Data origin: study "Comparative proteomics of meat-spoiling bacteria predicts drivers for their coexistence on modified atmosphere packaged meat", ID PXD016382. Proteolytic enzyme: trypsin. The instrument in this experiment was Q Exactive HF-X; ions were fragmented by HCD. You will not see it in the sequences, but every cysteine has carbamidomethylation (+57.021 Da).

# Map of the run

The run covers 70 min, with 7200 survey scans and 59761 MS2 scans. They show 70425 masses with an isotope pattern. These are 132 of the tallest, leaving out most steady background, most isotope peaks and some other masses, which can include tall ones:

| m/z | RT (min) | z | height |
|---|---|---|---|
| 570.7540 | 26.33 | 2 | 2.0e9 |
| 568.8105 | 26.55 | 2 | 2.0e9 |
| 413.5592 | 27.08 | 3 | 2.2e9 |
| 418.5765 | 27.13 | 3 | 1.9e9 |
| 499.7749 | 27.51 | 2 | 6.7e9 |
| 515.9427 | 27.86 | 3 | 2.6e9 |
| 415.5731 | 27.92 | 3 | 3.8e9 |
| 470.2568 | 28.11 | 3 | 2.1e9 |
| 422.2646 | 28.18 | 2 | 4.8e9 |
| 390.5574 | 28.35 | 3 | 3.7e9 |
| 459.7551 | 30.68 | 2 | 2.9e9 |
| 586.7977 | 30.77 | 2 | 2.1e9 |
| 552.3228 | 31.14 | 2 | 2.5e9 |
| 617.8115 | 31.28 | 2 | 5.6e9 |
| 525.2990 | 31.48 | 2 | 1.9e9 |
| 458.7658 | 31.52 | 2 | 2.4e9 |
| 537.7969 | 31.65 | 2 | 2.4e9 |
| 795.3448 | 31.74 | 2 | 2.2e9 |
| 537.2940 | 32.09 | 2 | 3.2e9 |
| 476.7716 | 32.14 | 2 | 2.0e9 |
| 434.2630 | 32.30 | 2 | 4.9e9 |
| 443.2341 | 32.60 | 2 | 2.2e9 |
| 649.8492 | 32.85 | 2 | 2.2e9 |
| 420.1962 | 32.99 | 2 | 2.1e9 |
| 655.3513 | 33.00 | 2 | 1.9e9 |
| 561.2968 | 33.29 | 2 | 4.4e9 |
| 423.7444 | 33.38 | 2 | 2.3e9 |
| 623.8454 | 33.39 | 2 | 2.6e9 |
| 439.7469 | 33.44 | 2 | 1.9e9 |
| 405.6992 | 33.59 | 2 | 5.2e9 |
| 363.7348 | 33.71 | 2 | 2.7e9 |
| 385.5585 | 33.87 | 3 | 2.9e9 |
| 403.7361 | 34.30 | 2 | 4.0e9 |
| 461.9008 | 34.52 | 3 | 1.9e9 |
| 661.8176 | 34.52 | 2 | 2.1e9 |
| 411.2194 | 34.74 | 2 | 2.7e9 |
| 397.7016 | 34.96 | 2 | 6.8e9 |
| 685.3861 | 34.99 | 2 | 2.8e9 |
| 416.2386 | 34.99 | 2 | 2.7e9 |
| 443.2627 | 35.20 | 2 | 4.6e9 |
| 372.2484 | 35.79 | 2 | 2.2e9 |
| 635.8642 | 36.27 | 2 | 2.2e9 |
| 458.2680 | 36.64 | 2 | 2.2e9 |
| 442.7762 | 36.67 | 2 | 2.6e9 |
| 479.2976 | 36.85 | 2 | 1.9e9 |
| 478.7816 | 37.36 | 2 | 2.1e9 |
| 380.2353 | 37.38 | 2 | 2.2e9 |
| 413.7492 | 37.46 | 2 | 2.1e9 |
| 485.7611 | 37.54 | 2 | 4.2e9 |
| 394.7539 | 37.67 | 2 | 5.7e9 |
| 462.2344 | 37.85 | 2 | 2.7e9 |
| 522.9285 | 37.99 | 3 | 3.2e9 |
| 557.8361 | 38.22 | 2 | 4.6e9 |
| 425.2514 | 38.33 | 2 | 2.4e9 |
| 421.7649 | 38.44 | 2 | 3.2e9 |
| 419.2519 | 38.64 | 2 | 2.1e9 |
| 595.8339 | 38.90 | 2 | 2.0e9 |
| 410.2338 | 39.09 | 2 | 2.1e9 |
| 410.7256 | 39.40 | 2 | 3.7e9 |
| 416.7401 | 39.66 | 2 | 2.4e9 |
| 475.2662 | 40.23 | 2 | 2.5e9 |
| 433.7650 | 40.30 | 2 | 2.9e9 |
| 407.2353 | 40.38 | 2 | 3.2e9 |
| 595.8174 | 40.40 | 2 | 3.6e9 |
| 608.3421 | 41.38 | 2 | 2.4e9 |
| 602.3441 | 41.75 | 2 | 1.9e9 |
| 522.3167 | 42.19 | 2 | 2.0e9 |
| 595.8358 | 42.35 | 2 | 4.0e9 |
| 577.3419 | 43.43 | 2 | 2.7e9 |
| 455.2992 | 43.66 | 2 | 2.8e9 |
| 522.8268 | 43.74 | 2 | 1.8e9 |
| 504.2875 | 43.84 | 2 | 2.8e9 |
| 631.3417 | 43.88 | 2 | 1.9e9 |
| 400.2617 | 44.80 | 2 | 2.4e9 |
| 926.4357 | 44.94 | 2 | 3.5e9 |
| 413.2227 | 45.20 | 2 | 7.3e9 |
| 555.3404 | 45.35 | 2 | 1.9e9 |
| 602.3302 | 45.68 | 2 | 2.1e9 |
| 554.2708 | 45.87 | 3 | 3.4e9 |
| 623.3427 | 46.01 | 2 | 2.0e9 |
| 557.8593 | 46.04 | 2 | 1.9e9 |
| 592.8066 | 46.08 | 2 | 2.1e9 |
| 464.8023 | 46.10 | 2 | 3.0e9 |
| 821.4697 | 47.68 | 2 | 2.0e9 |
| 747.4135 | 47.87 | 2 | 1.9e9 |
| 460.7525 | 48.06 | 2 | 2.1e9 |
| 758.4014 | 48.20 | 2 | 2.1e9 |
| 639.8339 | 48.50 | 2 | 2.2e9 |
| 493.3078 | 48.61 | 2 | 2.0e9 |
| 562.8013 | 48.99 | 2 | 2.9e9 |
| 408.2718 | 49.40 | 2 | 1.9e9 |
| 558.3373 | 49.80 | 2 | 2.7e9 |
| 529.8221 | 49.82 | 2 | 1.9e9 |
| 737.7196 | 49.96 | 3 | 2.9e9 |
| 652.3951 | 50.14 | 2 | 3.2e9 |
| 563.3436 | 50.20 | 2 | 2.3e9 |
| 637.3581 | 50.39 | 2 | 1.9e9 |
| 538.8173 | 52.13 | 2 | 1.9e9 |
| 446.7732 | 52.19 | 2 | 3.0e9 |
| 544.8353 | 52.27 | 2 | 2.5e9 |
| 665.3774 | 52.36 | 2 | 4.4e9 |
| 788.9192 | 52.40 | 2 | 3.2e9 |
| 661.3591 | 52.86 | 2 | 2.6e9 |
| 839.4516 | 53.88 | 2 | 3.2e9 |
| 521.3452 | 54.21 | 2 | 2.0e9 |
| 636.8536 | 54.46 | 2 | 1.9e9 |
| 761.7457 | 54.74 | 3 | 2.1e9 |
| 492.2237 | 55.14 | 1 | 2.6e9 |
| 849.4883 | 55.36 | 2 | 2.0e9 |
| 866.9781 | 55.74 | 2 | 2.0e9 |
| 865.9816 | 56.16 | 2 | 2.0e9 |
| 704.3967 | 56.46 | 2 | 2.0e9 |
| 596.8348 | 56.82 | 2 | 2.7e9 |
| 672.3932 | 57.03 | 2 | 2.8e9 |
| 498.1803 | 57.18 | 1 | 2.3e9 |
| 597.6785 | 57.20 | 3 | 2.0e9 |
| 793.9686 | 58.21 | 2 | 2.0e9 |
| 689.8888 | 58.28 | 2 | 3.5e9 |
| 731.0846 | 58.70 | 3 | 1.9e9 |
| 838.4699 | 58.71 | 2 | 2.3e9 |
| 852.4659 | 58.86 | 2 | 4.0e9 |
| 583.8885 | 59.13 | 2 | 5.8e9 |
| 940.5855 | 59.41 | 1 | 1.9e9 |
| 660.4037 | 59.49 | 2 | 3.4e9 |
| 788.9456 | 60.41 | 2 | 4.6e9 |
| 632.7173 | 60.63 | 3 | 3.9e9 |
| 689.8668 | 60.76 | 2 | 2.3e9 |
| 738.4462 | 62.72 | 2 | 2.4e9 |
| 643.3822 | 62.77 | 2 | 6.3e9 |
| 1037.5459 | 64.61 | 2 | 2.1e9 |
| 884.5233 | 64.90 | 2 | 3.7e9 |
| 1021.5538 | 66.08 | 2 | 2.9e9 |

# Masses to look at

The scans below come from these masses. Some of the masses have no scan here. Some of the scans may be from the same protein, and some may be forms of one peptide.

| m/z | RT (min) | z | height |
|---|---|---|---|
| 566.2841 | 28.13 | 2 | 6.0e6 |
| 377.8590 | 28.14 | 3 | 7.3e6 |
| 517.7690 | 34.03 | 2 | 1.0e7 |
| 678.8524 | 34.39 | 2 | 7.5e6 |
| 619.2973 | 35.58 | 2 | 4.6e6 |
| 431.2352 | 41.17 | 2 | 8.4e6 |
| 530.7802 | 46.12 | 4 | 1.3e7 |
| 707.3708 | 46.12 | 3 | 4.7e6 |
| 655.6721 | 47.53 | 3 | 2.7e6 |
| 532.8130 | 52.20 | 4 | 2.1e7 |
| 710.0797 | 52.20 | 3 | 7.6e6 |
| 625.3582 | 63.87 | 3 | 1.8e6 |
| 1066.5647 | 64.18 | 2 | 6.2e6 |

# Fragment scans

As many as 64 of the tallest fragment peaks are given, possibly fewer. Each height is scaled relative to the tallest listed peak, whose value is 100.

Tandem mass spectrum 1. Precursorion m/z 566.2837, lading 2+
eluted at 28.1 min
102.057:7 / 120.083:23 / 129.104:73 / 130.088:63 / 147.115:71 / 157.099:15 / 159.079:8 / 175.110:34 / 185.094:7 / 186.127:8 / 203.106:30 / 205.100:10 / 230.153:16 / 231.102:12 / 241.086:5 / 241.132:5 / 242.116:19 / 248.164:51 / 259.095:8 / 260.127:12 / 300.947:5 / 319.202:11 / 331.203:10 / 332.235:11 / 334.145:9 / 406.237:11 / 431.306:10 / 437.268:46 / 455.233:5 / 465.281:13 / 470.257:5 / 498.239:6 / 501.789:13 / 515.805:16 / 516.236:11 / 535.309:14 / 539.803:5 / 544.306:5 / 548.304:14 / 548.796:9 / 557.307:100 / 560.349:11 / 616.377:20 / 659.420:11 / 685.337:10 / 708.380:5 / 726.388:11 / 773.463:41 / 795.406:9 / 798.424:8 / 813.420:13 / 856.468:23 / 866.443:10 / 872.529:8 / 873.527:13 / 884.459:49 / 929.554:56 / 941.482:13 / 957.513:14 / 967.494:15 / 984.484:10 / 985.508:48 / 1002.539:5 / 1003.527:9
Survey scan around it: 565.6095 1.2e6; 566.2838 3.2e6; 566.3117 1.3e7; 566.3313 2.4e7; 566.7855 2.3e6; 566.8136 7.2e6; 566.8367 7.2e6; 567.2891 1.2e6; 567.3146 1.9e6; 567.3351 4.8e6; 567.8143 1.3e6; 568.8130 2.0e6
Matched peaks:
102.057 → imm E
120.083 → imm F
129.104 → y1-H2O
130.088 → y1-NH3
147.115 → y1
205.100 → b2
230.153 → y2-H2O
248.164 → y2
334.145 → b3
455.233 → y8-H2O²⁺
685.337 → y6
798.424 → y7
984.484 → y9
Potential peptides:
1. FGEIDNAHTK: 0.98
Probably co-isolated: TTGVNVEVGKK (2+, m/z 566.33): b2 203.106, b3 260.127, y3 332.235, y4 431.306, y5 560.349, y6 659.420, y7 773.463, y8 872.529, y9 929.554

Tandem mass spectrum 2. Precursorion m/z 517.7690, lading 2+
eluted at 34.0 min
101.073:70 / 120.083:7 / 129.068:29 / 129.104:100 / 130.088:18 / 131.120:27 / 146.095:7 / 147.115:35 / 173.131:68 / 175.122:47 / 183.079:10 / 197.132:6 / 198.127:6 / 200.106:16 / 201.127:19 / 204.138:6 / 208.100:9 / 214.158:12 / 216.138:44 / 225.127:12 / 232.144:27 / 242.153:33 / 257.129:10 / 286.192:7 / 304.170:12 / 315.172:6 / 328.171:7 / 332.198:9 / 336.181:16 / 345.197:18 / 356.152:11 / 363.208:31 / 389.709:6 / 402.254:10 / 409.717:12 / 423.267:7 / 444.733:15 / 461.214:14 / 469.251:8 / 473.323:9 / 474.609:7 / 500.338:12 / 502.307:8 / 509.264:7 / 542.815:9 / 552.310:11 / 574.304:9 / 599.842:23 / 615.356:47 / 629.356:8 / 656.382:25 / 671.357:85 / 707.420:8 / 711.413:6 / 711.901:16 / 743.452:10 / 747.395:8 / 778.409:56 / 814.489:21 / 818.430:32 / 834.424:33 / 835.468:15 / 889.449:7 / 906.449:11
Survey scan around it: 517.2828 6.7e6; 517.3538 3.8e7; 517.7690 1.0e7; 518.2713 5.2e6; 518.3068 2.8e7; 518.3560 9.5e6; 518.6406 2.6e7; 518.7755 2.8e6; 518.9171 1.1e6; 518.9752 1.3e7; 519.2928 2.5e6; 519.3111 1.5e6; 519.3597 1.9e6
Matched peaks:
101.073 → a2
129.068 → b2
129.104 → y1-H2O
130.088 → y1-NH3
147.115 → y1
257.129 → b3
356.152 → int(PEE)
389.709 → y6²⁺
423.267 → y3
444.733 → y7-H2O²⁺
552.310 → y4
778.409 → y6
889.449 → y7-NH3
Potential peptides:
1. GAQPEEYIK: 0.99

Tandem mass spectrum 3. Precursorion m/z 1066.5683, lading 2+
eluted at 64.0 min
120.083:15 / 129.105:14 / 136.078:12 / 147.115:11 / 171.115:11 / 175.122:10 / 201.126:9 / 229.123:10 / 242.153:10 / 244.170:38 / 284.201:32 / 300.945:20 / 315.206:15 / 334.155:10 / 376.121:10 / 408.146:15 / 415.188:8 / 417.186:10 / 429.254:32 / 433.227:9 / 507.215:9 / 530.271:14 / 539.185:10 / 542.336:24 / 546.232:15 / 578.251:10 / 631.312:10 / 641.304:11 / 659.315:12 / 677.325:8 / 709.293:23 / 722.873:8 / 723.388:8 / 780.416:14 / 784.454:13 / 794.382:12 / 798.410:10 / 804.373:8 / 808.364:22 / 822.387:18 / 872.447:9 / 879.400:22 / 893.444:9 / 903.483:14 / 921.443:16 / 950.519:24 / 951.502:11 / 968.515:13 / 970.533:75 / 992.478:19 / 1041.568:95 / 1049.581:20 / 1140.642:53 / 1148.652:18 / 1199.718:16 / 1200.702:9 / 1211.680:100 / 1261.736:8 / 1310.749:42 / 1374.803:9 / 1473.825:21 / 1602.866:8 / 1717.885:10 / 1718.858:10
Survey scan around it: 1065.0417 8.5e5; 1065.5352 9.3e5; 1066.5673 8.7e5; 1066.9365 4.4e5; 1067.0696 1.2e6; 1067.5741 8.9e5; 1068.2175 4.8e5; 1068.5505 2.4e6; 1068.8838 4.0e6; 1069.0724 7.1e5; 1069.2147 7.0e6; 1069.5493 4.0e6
Matched peaks:
129.105 → y1-H2O
136.078 → imm Y
147.115 → y1
171.115 → b2
242.153 → int(AVA)
244.170 → y2
284.201 → b3
315.206 → y3
376.121 → int(MDE)
408.146 → int(DEY)
417.186 → int(GIMD)
429.254 → y4
507.215 → int(DEYV)
530.271 → b5
539.185 → int(MDEY)
542.336 → y5
641.304 → b6-H2O
659.315 → b6
794.382 → a7
804.373 → b7-H2O
822.387 → b7
921.443 → b8
970.533 → y9
1041.568 → y10
1140.642 → y11
1211.680 → y12
1310.749 → y13
1473.825 → y14
1602.866 → y15
1717.885 → y16
Potential peptides:
1. IGIMDEYVAVAGEEIINAPK: 0.99

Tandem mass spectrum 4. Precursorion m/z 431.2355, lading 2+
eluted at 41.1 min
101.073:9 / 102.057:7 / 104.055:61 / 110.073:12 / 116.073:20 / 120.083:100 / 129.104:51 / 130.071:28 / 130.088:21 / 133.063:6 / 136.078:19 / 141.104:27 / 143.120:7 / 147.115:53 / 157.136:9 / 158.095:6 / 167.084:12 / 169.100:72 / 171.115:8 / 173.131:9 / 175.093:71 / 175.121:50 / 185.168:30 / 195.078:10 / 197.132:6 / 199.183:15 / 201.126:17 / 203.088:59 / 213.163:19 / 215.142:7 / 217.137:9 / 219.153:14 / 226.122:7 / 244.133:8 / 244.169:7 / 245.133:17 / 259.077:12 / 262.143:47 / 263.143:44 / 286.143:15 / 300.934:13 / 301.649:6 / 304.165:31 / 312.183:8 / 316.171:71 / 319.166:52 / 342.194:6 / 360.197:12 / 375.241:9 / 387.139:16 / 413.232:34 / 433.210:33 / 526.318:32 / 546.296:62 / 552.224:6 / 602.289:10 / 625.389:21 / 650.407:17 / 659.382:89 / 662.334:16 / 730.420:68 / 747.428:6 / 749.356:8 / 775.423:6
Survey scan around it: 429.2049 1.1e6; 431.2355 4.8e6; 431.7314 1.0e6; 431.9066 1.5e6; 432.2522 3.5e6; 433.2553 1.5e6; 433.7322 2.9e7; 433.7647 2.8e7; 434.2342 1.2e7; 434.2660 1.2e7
Matched peaks:
102.057 → imm E
104.055 → imm M
158.095 → y1-NH3
175.093 → a2
175.121 → y1
203.088 → b2
304.165 → y2
316.171 → b3
433.210 → y3
546.296 → y4
659.382 → y5
730.420 → y6
Potential peptides:
1. MALLEER: 0.99

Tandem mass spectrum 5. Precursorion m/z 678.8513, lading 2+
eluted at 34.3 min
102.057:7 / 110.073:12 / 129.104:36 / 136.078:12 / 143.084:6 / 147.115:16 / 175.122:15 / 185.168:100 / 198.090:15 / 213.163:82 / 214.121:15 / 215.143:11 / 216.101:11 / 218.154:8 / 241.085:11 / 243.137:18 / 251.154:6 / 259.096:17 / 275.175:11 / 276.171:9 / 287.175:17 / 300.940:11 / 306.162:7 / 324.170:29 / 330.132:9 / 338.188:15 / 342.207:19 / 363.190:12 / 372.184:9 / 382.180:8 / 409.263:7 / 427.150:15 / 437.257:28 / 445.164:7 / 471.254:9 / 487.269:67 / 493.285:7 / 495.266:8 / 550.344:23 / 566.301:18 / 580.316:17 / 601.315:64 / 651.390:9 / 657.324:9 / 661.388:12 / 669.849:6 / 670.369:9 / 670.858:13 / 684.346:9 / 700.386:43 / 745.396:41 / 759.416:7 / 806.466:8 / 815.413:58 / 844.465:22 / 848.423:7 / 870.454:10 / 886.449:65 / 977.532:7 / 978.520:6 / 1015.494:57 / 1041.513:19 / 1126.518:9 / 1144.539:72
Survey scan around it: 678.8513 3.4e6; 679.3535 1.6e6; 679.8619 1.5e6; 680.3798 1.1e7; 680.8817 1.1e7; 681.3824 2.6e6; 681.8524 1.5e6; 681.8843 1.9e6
Matched peaks:
129.104 → y1-H2O
136.078 → imm Y
147.115 → y1
198.090 → b3-H2O
216.101 → b3
218.154 → y2
275.175 → y3
684.346 → y6
870.454 → y8
1041.513 → y10
Potential peptides:
1. ASGVGNSVM[Oxidation]YVGAK as its M+1 isotope: 0.90

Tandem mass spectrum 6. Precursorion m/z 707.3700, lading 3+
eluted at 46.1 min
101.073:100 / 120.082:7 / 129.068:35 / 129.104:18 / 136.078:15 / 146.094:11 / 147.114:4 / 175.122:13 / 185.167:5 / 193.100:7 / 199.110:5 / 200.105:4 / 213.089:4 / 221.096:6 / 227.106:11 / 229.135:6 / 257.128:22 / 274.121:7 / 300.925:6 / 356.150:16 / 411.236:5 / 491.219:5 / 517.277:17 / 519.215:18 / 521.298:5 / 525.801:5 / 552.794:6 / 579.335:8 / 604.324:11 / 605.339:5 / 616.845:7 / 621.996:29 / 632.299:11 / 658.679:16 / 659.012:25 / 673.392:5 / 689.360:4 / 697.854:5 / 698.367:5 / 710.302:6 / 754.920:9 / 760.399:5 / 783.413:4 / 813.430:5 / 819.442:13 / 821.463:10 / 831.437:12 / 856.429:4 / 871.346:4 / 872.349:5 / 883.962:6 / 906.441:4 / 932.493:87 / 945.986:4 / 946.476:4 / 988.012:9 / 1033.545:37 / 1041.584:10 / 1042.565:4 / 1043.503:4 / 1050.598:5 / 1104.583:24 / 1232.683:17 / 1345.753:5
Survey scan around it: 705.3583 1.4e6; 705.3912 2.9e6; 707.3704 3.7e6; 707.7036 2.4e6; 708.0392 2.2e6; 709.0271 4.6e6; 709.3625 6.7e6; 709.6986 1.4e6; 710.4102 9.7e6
Against scan 2, the neutral mass is about 1085.56 Da heavier. Shared peaks include that scan's b2 and b3. Shifted by that mass, divided by the ion's charge: scan 2's y1 to 1232.683 (y10 here), y6²⁺ to 932.493 (y15²⁺ here).
Matched peaks:
101.073 → a2
120.082 → imm F
129.068 → b2
136.078 → imm Y
175.122 → y1
199.110 → int(PE-CO)
200.105 → int(AQ)
213.089 → int(PD)
227.106 → int(PE)
229.135 → a3
257.128 → b3
356.150 → int(PEE)
411.236 → y6²⁺
517.277 → y8²⁺
519.215 → int(PEEY)
552.794 → y9²⁺
579.335 → y4
616.845 → y10²⁺
621.996 → y15³⁺
632.299 → int(PEEYI)
673.392 → y11²⁺
754.920 → y12²⁺
760.399 → int(PEEYIK)
819.442 → y13²⁺
821.463 → y6
883.962 → y14²⁺
932.493 → y15²⁺
988.012 → y16-NH3²⁺
1033.545 → y8
1104.583 → y9
1232.683 → y10
Potential peptides:
1. GAQPEEYIKAPDLEEFKR: 0.99

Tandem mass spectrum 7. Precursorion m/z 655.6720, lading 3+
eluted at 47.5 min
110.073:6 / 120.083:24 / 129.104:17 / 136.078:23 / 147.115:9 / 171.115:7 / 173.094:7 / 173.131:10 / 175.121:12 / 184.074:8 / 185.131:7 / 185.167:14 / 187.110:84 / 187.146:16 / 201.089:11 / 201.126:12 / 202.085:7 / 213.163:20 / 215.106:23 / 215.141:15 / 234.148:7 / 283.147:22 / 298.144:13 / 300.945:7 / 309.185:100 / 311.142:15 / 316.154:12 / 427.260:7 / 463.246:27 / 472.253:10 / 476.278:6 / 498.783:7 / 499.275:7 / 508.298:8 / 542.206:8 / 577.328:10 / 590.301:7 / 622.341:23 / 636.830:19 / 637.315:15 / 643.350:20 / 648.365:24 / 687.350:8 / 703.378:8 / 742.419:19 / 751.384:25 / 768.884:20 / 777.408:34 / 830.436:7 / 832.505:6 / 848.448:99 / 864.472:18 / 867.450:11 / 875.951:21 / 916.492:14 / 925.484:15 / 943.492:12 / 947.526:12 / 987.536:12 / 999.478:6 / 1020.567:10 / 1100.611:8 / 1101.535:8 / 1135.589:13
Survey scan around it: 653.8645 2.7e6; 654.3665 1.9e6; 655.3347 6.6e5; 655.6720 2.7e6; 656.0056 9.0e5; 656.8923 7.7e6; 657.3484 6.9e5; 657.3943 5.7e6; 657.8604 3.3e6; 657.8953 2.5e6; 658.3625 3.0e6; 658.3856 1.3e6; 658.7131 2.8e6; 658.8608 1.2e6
Matched peaks:
110.073 → imm H
136.078 → imm Y
175.121 → y1
187.110 → a2
215.106 → b2
298.144 → b3-H2O
316.154 → b3
508.298 → y4
622.341 → y5
636.830 → y11²⁺
687.350 → y12²⁺
751.384 → y6
768.884 → y13²⁺
864.472 → y7
867.450 → y15-NH3²⁺
875.951 → y15²⁺
916.492 → y16-H2O²⁺
925.484 → y16²⁺
1020.567 → y9
1101.535 → b10
1135.589 → y10
Potential peptides:
1. DVTIYTHDGVIENGYIR: 0.99

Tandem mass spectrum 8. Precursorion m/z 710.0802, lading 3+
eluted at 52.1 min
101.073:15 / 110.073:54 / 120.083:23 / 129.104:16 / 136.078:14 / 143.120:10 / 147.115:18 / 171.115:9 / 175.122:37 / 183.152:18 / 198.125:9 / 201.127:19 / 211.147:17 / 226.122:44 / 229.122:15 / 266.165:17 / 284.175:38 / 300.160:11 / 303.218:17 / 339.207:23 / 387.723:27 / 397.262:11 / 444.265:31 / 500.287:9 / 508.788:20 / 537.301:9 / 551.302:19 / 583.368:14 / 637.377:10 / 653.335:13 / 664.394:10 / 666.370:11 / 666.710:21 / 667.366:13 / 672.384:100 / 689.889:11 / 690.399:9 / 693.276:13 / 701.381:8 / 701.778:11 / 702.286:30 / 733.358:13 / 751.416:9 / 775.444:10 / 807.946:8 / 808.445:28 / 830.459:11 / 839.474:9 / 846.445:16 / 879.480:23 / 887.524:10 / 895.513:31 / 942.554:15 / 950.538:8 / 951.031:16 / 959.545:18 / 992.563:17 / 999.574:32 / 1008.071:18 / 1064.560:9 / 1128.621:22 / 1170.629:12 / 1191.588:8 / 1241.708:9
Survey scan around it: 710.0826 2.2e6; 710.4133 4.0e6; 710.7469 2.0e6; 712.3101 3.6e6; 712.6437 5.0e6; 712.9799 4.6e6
Matched peaks:
101.073 → imm Q
110.073 → imm H
129.104 → y1-H2O
136.078 → imm Y
147.115 → y1
183.152 → a2
211.147 → b2
266.165 → y2-H2O
284.175 → y2
300.160 → int(LEG)
339.207 → b3
397.262 → y3
444.265 → b8²⁺
500.287 → y9²⁺
583.368 → y5
637.377 → b6
672.384 → y18³⁺
689.889 → y12²⁺
807.946 → b15-H2O²⁺
808.445 → b15-NH3²⁺
830.459 → y15-NH3²⁺
887.524 → b8
895.513 → y16²⁺
942.554 → y8
950.538 → y17-H2O²⁺
951.031 → y17-NH3²⁺
959.545 → y17²⁺
999.574 → y9
1008.071 → y18²⁺
1128.621 → y10
1241.708 → y11
Potential peptides:
1. IPQIQGIHLEGPYVSVIHK: 0.99

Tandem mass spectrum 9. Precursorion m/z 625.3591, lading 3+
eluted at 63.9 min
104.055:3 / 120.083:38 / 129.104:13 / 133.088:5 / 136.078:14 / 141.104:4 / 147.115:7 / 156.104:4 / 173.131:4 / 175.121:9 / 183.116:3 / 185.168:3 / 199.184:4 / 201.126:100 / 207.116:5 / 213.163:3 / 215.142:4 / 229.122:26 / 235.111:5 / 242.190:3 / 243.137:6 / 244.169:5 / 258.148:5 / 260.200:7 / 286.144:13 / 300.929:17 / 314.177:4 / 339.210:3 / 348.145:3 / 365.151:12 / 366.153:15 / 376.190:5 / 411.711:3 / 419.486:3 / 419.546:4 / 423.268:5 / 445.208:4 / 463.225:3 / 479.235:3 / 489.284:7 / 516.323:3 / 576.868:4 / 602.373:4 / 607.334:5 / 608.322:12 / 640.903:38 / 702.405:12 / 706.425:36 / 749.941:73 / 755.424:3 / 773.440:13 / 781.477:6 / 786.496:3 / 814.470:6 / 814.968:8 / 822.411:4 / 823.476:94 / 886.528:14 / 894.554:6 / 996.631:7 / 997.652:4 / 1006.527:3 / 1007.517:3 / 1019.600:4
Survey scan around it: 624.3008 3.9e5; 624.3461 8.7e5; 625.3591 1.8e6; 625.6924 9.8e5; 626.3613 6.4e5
Matched peaks:
104.055 → imm M
120.083 → imm F
175.121 → y1
201.126 → a2
207.116 → int(FS-CO)
229.122 → b2
235.111 → int(FS)
348.145 → int(FSM-H2O)
366.153 → int(FSM)
376.190 → b3
445.208 → b4-H2O
463.225 → b4
479.235 → b9-H2O²⁺
489.284 → y4
576.868 → y10²⁺
602.373 → y5
640.903 → y12²⁺
706.425 → y13²⁺
749.941 → y14²⁺
786.496 → y7
814.470 → y15-H2O²⁺
814.968 → y15-NH3²⁺
823.476 → y15²⁺
996.631 → y9
Potential peptides:
1. DIFSMGARPIALLNSLR: 0.99

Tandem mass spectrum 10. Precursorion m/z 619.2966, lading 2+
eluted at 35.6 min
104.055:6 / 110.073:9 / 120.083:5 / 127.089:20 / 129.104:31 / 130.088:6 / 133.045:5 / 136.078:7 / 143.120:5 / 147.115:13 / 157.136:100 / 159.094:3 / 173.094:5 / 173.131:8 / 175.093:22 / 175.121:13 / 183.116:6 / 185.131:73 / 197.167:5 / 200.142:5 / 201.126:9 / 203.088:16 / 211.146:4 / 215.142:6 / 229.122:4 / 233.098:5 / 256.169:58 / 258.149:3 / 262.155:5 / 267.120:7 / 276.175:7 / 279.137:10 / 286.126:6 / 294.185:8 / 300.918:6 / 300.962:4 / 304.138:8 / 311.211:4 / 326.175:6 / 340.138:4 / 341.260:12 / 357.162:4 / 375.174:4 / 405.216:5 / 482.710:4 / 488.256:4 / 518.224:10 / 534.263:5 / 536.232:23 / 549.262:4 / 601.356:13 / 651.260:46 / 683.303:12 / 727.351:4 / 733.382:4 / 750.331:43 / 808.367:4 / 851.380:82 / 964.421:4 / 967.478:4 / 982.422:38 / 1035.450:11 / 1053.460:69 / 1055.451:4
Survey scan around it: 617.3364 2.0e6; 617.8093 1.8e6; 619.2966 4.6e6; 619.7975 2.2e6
Matched peaks:
104.055 → imm M
133.045 → imm C(cam)
157.136 → a2
173.131 → int(TV-CO)
175.093 → int(AM-CO)
175.121 → y1
183.116 → int(TV-H2O)
185.131 → b2
201.126 → int(TV)
203.088 → int(AM)
233.098 → int(MT)
256.169 → b3
262.155 → y2
286.126 → int(AMT-H2O)
304.138 → int(AMT)
482.710 → y8-H2O²⁺
488.256 → b5
518.224 → y4-H2O
536.232 → y4
651.260 → y5
750.331 → y6
851.380 → y7
982.422 → y8
1035.450 → y9-H2O
1053.460 → y9
Potential peptides:
1. AIAMTVDCNSR: 0.99

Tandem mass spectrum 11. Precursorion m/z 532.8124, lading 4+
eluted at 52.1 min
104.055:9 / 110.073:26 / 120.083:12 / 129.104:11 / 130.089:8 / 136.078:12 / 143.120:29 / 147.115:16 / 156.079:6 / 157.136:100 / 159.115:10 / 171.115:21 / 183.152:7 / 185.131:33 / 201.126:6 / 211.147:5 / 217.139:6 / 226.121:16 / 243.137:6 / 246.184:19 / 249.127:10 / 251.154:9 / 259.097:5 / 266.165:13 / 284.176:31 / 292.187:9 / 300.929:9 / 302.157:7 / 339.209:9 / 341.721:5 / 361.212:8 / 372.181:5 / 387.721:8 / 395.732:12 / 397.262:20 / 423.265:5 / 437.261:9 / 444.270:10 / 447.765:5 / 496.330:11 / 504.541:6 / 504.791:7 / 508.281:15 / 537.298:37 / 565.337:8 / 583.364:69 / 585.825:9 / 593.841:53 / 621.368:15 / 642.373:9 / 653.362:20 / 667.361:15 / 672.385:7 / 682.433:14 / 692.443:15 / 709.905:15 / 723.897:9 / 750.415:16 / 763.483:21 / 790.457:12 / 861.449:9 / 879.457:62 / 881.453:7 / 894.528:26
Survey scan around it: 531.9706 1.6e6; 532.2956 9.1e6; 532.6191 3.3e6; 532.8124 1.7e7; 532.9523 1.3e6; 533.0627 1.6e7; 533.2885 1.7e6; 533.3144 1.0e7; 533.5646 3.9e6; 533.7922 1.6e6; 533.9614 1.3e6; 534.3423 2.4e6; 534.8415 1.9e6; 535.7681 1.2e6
The same neutral mass as scan 8, at another charge and at about the same time. The peaks in common include scan 8's b2, b3, y1, y2, y3, y5 and y18³⁺.
Matched peaks:
110.073 → imm H
129.104 → y1-H2O
130.089 → y1-NH3
136.078 → imm Y
147.115 → y1
183.152 → a2
211.147 → b2
266.165 → y2-H2O
284.176 → y2
292.187 → y5²⁺
339.209 → b3
341.721 → y6²⁺
397.262 → y3
496.330 → y4
504.541 → y18⁴⁺
504.791 → y18⁴⁺ M+1
583.364 → y5
593.841 → b11²⁺
642.373 → b12²⁺
672.385 → y18³⁺
682.433 → y6
723.897 → b13²⁺
Potential peptides:
1. IPQIQGIHLEGPYVSVIHK: 0.99
Probably co-isolated: AIEEIFDVK (2+, m/z 532.30): b2 185.131, y2 246.184, y3 361.212, y4 508.281, y5 621.368, y6 750.415, y7 879.457

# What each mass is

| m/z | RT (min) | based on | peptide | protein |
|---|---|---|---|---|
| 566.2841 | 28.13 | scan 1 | FGEIDNAHTK | purL |
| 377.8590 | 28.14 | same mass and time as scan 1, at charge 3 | FGEIDNAHTK | purL |
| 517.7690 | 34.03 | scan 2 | GAQPEEYIK | nagA |
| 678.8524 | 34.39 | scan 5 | ASGVGNSVM[Oxidation]YVGAK as its M+1 isotope | purL |
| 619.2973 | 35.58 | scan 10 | AIAMTVDCNSR | purL |
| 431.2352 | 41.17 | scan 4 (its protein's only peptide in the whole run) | MALLEER | Uncharacterized protein (A0A2X0Q903) (rests on one peptide) |
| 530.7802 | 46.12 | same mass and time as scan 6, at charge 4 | GAQPEEYIKAPDLEEFKR | nagA |
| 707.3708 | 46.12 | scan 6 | GAQPEEYIKAPDLEEFKR | nagA |
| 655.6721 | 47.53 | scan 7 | DVTIYTHDGVIENGYIR | nagA |
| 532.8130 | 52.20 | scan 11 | IPQIQGIHLEGPYVSVIHK | nagA |
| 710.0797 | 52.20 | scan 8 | IPQIQGIHLEGPYVSVIHK | nagA |
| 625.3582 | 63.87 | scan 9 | DIFSMGARPIALLNSLR | purL |
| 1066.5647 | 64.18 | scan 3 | IGIMDEYVAVAGEEIINAPK | nagA |

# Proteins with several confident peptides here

- Scans 1, 5, 9 and 10: 4 peptides of Phosphoribosylformylglycinamidine synthase subunit PurL (purL, A0A1D2LE28). These scans cover residues 122-148, 204-217 and 459-469 of its 739 residues.
- Scans 2, 3, 6, 7, 8 and 11: 5 peptides of N-acetylglucosamine-6-phosphate deacetylase (nagA, A0A1D2LZL7). These scans cover residues 7-23, 31-50 and 120-156 of its 381 residues.